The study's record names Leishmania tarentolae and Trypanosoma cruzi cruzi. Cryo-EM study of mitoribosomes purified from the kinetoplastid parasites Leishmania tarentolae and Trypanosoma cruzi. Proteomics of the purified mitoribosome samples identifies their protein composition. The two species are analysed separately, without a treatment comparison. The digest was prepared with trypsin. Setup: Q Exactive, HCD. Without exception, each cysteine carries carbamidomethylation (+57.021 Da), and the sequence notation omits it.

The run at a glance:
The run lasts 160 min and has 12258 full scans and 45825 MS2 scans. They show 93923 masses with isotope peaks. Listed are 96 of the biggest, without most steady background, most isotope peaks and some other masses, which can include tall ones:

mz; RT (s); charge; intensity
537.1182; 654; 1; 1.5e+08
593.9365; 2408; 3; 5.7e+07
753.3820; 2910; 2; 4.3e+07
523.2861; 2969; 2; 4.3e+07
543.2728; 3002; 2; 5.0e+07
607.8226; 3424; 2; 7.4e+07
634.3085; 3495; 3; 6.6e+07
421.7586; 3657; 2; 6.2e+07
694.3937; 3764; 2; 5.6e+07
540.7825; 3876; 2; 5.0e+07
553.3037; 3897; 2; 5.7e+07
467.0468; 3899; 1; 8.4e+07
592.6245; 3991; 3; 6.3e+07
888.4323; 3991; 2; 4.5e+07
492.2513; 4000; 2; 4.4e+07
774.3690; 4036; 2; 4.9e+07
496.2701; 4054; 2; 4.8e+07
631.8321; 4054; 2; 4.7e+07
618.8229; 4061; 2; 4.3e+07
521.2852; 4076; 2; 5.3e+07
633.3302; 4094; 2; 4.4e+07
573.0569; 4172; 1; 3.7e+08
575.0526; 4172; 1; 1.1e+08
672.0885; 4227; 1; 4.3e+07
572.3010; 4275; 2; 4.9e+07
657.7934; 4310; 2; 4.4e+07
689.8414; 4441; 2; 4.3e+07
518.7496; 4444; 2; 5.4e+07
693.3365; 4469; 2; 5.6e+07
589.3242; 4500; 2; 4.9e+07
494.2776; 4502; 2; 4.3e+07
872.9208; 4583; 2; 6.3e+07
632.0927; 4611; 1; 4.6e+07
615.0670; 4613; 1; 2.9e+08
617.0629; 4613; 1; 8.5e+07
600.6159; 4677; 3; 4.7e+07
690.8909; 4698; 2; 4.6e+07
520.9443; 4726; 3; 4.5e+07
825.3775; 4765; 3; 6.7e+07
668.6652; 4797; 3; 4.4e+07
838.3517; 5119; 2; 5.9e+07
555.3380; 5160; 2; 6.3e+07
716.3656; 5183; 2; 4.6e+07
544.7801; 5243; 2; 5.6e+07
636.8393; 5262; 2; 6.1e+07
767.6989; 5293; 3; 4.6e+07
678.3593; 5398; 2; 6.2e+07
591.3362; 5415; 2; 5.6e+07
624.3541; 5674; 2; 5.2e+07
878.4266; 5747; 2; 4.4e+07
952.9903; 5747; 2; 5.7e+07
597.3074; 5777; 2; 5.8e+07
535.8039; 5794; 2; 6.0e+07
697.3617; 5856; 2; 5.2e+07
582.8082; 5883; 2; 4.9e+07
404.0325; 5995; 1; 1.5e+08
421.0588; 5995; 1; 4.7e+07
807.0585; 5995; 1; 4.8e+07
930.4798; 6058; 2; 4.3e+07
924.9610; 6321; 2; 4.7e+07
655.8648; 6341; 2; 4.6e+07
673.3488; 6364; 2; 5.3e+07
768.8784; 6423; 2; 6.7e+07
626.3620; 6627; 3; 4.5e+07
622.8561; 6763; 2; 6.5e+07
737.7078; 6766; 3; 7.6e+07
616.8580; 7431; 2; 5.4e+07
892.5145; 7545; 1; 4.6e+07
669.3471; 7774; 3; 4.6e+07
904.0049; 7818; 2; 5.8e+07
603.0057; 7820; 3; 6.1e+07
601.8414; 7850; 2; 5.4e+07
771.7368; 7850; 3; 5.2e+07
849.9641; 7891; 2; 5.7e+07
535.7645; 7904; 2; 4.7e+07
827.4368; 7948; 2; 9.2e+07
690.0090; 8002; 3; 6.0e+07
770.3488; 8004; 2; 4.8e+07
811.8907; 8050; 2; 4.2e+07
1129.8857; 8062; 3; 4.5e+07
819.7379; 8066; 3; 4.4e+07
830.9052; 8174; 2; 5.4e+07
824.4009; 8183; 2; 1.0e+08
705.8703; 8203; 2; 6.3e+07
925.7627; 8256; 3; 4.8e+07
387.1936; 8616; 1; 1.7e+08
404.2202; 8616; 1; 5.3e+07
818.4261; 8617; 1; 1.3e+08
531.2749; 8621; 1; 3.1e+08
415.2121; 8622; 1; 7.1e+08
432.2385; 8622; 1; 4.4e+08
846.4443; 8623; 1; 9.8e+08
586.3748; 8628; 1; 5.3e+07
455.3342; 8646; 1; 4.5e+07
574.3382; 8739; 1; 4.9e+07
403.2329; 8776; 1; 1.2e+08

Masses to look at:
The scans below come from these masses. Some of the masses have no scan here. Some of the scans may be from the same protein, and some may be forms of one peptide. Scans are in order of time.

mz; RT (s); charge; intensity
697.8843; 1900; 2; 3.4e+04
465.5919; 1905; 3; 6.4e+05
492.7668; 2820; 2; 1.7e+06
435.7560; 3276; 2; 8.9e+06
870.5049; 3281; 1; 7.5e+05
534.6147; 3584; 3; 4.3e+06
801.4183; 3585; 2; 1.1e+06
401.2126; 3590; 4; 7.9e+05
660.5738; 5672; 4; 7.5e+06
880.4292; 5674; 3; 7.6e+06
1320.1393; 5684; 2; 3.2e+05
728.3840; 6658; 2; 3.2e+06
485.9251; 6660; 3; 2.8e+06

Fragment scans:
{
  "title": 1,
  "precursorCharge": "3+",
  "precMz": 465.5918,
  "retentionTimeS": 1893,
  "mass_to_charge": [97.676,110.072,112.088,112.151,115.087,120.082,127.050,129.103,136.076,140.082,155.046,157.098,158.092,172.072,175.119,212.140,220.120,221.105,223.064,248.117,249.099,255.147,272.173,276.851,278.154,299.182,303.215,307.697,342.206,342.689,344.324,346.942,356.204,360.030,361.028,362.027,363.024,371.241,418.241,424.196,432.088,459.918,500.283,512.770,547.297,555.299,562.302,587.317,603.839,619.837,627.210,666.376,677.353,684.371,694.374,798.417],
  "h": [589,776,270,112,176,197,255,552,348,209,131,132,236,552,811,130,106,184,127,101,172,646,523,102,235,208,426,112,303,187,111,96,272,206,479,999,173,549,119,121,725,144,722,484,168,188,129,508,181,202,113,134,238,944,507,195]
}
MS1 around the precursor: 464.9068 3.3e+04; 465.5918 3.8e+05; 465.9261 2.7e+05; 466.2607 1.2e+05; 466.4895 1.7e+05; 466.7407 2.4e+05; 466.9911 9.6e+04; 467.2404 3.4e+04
Identified fragments: y1 at 175.119, y2 at 272.173, y3 at 371.241, y4 at 500.283, y5 at 587.317, y6 at 684.371, y6++ at 342.689, y7 at 798.417, b2 at 172.072, b5++ at 299.182, b6++ at 356.204, b9++ at 512.770, b10++ at 562.302, y1-NH3 at 158.092, y2-NH3 at 255.147, y9-NH3++ at 547.297, y10-NH3++ at 603.839, b2-NH3 at 155.046, b6-NH3 at 694.374, parent-NH3+++ at 459.918, imm R-NH3 at 112.088
Candidate peptides:
1. GNLRRNPSEVPR, 0.99

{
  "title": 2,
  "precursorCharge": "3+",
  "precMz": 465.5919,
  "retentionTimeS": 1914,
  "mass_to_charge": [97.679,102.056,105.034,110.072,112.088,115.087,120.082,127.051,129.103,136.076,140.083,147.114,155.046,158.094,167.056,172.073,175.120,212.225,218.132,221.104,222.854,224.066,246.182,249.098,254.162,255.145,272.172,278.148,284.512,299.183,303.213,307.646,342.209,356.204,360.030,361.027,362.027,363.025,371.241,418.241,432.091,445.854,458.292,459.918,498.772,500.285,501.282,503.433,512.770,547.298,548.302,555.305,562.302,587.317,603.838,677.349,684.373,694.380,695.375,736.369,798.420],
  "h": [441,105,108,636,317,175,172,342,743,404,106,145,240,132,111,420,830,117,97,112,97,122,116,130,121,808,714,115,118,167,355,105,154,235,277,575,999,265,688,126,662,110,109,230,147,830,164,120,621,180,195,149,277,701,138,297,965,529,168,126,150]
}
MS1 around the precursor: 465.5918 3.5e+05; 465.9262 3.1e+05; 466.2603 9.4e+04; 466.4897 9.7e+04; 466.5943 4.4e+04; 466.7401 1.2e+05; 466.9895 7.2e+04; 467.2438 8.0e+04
Same precursor as scan 1 and at about the same time. The peaks in common include scan 1's b10++, y1, y2, y3, y4, y5, y6 and y7.
Identified fragments: y1 at 175.120, y2 at 272.172, y3 at 371.241, y4 at 500.285, y5 at 587.317, y6 at 684.373, y7 at 798.420, b2 at 172.073, b5++ at 299.183, b6++ at 356.204, b9++ at 512.770, b10++ at 562.302, y1-NH3 at 158.094, y2-H2O at 254.162, y2-NH3 at 255.145, y9-NH3++ at 547.298, y10-NH3++ at 603.838, b2-NH3 at 155.046, b6-NH3 at 694.380, parent-NH3+++ at 459.918, imm E at 102.056, imm R-NH3 at 112.088
Candidate peptides:
1. GNLRRNPSEVPR, 0.99

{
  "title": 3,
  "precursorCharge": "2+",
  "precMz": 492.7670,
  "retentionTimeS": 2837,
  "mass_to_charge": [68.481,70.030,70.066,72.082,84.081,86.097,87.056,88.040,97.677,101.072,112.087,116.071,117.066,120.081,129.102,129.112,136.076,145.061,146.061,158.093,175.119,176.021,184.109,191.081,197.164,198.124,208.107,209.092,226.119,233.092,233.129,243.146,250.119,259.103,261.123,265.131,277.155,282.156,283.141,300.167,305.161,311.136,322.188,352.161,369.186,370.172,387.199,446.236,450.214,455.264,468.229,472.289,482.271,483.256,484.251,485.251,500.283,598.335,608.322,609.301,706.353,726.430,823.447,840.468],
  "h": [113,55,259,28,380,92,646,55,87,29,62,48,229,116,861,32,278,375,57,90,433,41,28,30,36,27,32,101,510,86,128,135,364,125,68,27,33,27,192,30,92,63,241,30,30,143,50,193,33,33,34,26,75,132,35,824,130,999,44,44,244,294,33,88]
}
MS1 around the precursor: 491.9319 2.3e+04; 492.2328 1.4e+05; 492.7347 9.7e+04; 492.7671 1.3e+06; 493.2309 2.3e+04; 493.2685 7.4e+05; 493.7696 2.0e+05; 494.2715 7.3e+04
Identified fragments: y1 at 175.119, y2 at 322.188, y3 at 485.251, y4 at 598.335, y5 at 726.430, y6 at 840.468, b2 at 145.061, b3 at 259.103, b4 at 387.199, b5 at 500.283, y1-NH3 at 158.093, y2-NH3 at 305.161, y3-NH3 at 468.229, y6-NH3 at 823.447, b4-H2O at 369.186, b4-NH3 at 370.172, b5-H2O at 482.271, b5-NH3 at 483.256, a2 at 117.066, a5 at 472.289, parent-NH3++ at 484.251, int(NK) at 243.146, int(LY) at 277.155, int(GNK) at 300.167, imm K-NH3 at 84.081, imm L/I at 86.097, imm N at 87.056, imm R-NH3 at 112.087, imm F at 120.081, imm R at 129.112, imm Y at 136.076
Candidate peptides:
1. SGNKLYFR, 0.99

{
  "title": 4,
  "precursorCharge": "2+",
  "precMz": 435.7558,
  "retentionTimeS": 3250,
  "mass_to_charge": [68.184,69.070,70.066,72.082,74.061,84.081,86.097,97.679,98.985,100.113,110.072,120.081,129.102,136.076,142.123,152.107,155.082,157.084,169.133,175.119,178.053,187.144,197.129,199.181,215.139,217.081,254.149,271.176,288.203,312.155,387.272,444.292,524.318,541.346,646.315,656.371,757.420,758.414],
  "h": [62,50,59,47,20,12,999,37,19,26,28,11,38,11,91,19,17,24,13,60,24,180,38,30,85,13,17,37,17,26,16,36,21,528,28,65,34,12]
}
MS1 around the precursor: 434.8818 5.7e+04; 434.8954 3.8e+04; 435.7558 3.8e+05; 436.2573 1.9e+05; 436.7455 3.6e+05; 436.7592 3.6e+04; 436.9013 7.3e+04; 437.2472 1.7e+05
Identified fragments: y1 at 175.119, y2 at 288.203, y3 at 387.272, y4 at 444.292, y5 at 541.346, y5++ at 271.176, y6 at 656.371, y7 at 757.420, b2 at 215.139, y5-NH3 at 524.318, b2-H2O at 197.129, b3-H2O at 312.155, a2 at 187.144, int(PG) at 155.082, int(TD) at 217.081, int(PGV) at 254.149, imm P at 70.066, imm V at 72.082, imm T at 74.061, imm L/I at 86.097
Candidate peptides:
1. ITDPGVIR, 0.99

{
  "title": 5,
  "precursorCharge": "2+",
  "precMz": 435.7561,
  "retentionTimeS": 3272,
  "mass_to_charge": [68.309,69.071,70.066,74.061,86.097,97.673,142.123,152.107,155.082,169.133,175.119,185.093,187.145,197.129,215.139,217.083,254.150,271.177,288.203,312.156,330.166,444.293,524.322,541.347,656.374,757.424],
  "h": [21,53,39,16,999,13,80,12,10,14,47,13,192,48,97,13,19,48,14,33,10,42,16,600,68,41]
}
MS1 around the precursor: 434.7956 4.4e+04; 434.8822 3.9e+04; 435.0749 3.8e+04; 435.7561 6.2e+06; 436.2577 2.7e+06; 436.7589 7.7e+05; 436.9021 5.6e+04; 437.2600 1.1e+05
Same precursor as scan 4 and at about the same time. The peaks in common include that scan's b2, y1, y2, y4, y5, y5++, y6 and y7.
Identified fragments: y1 at 175.119, y2 at 288.203, y4 at 444.293, y5 at 541.347, y5++ at 271.177, y6 at 656.374, y7 at 757.424, b2 at 215.139, b3 at 330.166, y5-NH3 at 524.322, b2-H2O at 197.129, b3-H2O at 312.156, a2 at 187.145, int(PG) at 155.082, int(TD) at 217.083, int(PGV) at 254.150, imm P at 70.066, imm T at 74.061, imm L/I at 86.097
Candidate peptides:
1. ITDPGVIR, 0.99

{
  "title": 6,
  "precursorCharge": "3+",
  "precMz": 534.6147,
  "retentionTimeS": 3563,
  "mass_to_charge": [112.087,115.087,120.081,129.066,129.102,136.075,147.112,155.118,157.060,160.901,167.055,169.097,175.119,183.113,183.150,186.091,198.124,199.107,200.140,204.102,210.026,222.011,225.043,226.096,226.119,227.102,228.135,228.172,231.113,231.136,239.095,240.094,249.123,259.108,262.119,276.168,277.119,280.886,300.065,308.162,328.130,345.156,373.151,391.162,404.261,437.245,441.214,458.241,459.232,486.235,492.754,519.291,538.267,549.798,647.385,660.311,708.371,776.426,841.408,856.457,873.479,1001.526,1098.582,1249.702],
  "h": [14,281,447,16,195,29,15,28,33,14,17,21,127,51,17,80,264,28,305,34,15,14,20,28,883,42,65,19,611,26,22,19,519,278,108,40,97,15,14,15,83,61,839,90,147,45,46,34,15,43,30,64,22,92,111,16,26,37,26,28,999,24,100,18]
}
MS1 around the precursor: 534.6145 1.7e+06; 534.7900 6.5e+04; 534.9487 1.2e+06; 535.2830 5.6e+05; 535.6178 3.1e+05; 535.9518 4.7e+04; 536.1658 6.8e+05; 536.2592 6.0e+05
Identified fragments: y1 at 175.119, y2 at 276.168, y3 at 404.261, y4 at 519.291, y5 at 647.385, y6 at 776.426, y7 at 873.479, y7++ at 437.245, y9 at 1098.582, y9++ at 549.798, b2 at 277.119, b3 at 391.162, y7-NH3 at 856.457, y8-NH3++ at 492.754, b2-H2O at 259.108, b3-H2O at 373.151, b4-H2O at 486.235, a2 at 249.123, int(PQ-CO) at 198.124, int(PE-CO) at 199.107, int(NL-CO) at 200.140, int(PQ) at 226.119, int(PE) at 227.102, int(NL) at 228.135, int(FN) at 262.119, imm R-NH3 at 112.087, imm F at 120.081
Candidate peptides:
1. EFNLPQPEKDKTR, 0.99

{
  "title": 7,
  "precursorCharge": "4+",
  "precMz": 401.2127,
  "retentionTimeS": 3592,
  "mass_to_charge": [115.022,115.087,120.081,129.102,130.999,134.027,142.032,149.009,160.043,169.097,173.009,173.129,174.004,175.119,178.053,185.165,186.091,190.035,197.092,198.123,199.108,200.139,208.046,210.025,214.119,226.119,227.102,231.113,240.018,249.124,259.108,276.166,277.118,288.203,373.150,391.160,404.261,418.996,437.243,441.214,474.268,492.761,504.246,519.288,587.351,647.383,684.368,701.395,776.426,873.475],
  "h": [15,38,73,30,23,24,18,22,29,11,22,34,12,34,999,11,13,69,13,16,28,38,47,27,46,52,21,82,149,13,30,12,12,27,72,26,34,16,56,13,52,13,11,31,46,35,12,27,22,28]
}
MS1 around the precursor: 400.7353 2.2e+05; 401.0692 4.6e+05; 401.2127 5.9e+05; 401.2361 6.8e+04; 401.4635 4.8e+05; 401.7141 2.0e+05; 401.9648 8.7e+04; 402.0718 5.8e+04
Same neutral mass as scan 6, at another charge and at about the same time. Recurring here: that scan's y1, y2, y3, y4, y5, y6, y7 and y7++.
Identified fragments: y1 at 175.119, y2 at 276.166, y3 at 404.261, y4 at 519.288, y5 at 647.383, y6 at 776.426, y7 at 873.475, y7++ at 437.243, b2 at 277.118, b3 at 391.160, b4 at 504.246, y8-NH3++ at 492.761, b2-H2O at 259.108, b3-H2O at 373.150, a2 at 249.124, imm F at 120.081
Candidate peptides:
1. EFNLPQPEKDKTR, 0.99

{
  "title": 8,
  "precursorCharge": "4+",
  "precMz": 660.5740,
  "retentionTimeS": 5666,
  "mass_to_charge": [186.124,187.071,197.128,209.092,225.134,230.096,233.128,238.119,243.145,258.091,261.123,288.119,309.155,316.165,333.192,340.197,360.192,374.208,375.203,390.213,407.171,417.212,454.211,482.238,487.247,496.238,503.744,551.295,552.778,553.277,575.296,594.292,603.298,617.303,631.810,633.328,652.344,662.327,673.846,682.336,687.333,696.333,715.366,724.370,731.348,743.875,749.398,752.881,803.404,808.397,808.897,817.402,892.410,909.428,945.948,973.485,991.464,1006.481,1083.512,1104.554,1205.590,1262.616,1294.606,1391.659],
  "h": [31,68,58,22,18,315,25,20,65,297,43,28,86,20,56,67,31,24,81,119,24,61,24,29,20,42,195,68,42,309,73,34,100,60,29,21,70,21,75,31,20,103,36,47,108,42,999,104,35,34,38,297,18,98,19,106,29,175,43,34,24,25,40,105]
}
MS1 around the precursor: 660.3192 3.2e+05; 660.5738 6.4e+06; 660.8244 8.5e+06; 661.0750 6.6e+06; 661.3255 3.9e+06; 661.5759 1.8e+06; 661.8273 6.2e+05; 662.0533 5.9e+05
Identified fragments: y2 at 333.192, y3 at 390.213, y4 at 553.277, y5 at 652.344, y6 at 749.398, y6++ at 375.203, y7 at 909.428, y8 at 1006.481, y8++ at 503.744, b3 at 243.145, b4 at 340.197, b6 at 551.295, b10 at 973.485, b10++ at 487.247, b12++ at 617.303, b13++ at 673.846, b14++ at 724.370, b15++ at 752.881, b16++ at 817.402, b18++ at 945.948, b20+++ at 696.333, y2-NH3 at 316.165, y7-NH3 at 892.410, b3-H2O at 225.134, b14-H2O++ at 715.366, b15-H2O++ at 743.875, b16-H2O++ at 808.397, int(GK) at 186.124, int(GE) at 187.071, int(PV) at 197.128, int(PC-CO) at 230.096, int(PY-CO) at 233.128, int(PC) at 258.091, int(PY) at 261.123, int(TGE) at 288.119, int(PPN) at 309.155, int(PVY) at 360.192, int(PYL) at 374.208, int(YGW) at 407.171, int(PVYG) at 417.212, int(PCPV) at 454.211, int(PPNPST) at 594.292, b16-H2O++ 13C at 808.897
Candidate peptides:
1. GGKPPNPSTHPYLTGEPCPVYGWK, 0.99

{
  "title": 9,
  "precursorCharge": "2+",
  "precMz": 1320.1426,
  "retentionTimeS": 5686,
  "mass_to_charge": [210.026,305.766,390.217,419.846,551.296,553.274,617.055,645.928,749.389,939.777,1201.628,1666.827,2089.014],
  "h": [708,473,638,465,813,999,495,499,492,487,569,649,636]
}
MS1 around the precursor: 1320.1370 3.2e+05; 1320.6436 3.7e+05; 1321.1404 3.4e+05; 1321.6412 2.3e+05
The same neutral mass as scan 8, in a different charge state and at about the same time. Recurring here: scan 8's b6, y3, y4 and y6.
Identified fragments: y3 at 390.217, y4 at 553.274, y6 at 749.389, y18 at 2089.014, b6 at 551.296
Candidate peptides:
1. GGKPPNPSTHPYLTGEPCPVYGWK, 0.60

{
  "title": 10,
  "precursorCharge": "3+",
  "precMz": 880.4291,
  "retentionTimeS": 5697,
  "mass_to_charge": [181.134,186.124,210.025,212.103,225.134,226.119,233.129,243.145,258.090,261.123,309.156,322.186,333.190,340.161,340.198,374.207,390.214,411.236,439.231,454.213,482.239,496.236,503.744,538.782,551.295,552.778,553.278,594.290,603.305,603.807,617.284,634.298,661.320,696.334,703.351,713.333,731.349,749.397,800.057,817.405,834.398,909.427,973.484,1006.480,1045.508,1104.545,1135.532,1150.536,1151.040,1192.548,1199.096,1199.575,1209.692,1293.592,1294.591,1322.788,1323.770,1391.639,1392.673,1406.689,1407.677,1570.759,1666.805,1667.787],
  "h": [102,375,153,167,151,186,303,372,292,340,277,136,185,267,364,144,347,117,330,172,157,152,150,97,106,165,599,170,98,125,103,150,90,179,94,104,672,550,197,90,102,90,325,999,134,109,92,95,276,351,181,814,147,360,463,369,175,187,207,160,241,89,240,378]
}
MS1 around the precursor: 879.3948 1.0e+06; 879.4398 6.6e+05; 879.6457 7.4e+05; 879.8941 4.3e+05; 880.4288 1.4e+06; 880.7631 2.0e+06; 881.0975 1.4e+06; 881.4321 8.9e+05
The same neutral mass as scan 8, at another charge. The peaks in common include scan 8's b16++, y2, y3, y4, y6, y7, y8 and y8++.
Identified fragments: y2 at 333.190, y3 at 390.214, y4 at 553.278, y6 at 749.397, y7 at 909.427, y8 at 1006.480, y8++ at 503.744, y9 at 1135.532, y10 at 1192.548, y11 at 1293.592, y12 at 1406.689, y14 at 1666.805, y20++ at 1150.536, b3 at 243.145, b4 at 340.198, b6 at 551.295, b10 at 973.484, b16++ at 817.405, b3-H2O at 225.134, b3-NH3 at 226.119, b4-H2O at 322.186, int(PPN) at 309.156, int(PYL) at 374.207, int(PCPV) at 454.213, int(PPNPST) at 594.290, int(PNPSTH) at 634.298, int(PYLTGE) at 661.320, y11 13C at 1294.591
Candidate peptides:
1. GGKPPNPSTHPYLTGEPCPVYGWK, 0.99

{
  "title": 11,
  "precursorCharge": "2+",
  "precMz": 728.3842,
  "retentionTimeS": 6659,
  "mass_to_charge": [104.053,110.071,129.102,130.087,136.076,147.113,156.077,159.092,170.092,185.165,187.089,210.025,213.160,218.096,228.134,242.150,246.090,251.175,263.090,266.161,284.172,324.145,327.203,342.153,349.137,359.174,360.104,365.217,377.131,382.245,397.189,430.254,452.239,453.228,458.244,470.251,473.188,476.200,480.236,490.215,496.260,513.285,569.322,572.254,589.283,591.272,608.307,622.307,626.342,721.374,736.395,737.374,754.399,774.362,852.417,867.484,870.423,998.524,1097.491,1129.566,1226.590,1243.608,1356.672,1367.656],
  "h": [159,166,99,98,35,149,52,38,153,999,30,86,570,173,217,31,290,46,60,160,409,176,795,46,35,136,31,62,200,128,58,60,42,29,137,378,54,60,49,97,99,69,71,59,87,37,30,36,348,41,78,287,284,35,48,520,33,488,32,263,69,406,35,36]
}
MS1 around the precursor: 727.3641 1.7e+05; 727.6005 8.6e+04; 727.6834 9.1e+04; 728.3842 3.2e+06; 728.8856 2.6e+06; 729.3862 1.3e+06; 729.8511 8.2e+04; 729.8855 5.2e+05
Identified fragments: y1 at 147.113, y2 at 284.172, y3 at 470.251, y4 at 569.322, y5 at 626.342, y6 at 754.399, y7 at 867.484, y8 at 998.524, y9 at 1129.566, y10 at 1243.608, y10++ at 622.307, b2 at 213.160, b3 at 327.203, b4 at 458.244, b5 at 589.283, y1-H2O at 129.102, y1-NH3 at 130.087, y2-H2O at 266.161, y3-H2O at 452.239, y3-NH3 at 453.228, y6-NH3 at 737.374, y10-NH3 at 1226.590, b5-NH3 at 572.254, b8-NH3 at 870.423, a2 at 185.165, int(NM-CO) at 218.096, int(LN) at 228.134, int(IQ) at 242.150, int(NM) at 246.090, int(MM) at 263.090, int(WH) at 324.145, int(LNM) at 359.174, int(NMM) at 377.131, int(GVWH) at 480.236, int(LNMM) at 490.215, imm M at 104.053, imm H at 110.071, imm W at 159.092
Candidate peptides:
1. VLNMMIQGVWHK, 0.99

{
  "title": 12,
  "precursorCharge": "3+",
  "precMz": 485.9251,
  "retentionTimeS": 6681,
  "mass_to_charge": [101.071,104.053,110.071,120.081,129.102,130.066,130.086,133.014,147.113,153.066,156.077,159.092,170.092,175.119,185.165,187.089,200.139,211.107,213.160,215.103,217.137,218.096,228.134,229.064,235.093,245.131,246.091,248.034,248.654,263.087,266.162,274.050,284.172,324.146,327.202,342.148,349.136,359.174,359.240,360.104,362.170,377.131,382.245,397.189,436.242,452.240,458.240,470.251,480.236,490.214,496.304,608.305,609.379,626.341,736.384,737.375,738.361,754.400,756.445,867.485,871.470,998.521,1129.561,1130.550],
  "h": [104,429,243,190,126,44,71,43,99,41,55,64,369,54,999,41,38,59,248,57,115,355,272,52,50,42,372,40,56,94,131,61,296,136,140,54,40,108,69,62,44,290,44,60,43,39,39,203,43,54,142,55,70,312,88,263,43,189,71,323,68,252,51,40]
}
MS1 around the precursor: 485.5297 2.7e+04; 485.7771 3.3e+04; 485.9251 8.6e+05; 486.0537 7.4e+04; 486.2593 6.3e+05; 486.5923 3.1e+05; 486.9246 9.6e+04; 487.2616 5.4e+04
The same neutral mass as scan 11, at another charge and at about the same time. Recurring here: scan 11's y1, y2, y3, y5, y6, y7, y8 and y9.
Identified fragments: y1 at 147.113, y2 at 284.172, y3 at 470.251, y5 at 626.341, y6 at 754.400, y7 at 867.485, y8 at 998.521, y9 at 1129.561, b2 at 213.160, b3 at 327.202, b4 at 458.240, y1-H2O at 129.102, y1-NH3 at 130.086, y2-H2O at 266.162, y3-H2O at 452.240, y6-NH3 at 737.375, a2 at 185.165, int(LN-CO) at 200.139, int(MI-CO) at 217.137, int(NM-CO) at 218.096, int(LN) at 228.134, int(MM-CO) at 235.093, int(MI) at 245.131, int(NM) at 246.091, int(MM) at 263.087, int(WH) at 324.146, int(LNM) at 359.174, int(NMM) at 377.131, int(GVWH) at 480.236, int(LNMM) at 490.214, imm Q at 101.071, imm M at 104.053, imm H at 110.071, imm W at 159.092
Candidate peptides:
1. VLNMMIQGVWHK, 0.99

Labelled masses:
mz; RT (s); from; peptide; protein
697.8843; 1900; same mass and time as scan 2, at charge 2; GNLRRNPSEVPR; Uncharacterized protein (A0A640KV49)
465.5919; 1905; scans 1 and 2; GNLRRNPSEVPR; Uncharacterized protein (A0A640KV49)
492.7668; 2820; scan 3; SGNKLYFR; Uncharacterized protein (A0A640KV49)
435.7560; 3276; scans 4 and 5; ITDPGVIR; Uncharacterized protein (A0A640KV49)
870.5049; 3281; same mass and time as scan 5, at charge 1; ITDPGVIR; Uncharacterized protein (A0A640KV49)
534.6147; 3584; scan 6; EFNLPQPEKDKTR; Uncharacterized protein (A0A640KV49)
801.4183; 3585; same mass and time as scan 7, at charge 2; EFNLPQPEKDKTR; Uncharacterized protein (A0A640KV49)
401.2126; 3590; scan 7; EFNLPQPEKDKTR; Uncharacterized protein (A0A640KV49)
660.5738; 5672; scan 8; GGKPPNPSTHPYLTGEPCPVYGWK; Uncharacterized protein (A0A640KV49)
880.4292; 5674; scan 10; GGKPPNPSTHPYLTGEPCPVYGWK; Uncharacterized protein (A0A640KV49)
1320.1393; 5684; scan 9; GGKPPNPSTHPYLTGEPCPVYGWK (uncertain); Uncharacterized protein (A0A640KV49), if the peptide is right
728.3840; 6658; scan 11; VLNMMIQGVWHK; Uncharacterized protein (A0A640KV49)
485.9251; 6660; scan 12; VLNMMIQGVWHK; Uncharacterized protein (A0A640KV49)

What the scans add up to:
- Scans 1, 2, 3, 4, 5, 6, 7, 8, 10, 11 and 12: 6 peptides of Uncharacterized protein (LtaPh_3637500, A0A640KV49). These scans cover residues 77-153 of its 198 residues. Scan 9 may belong here too.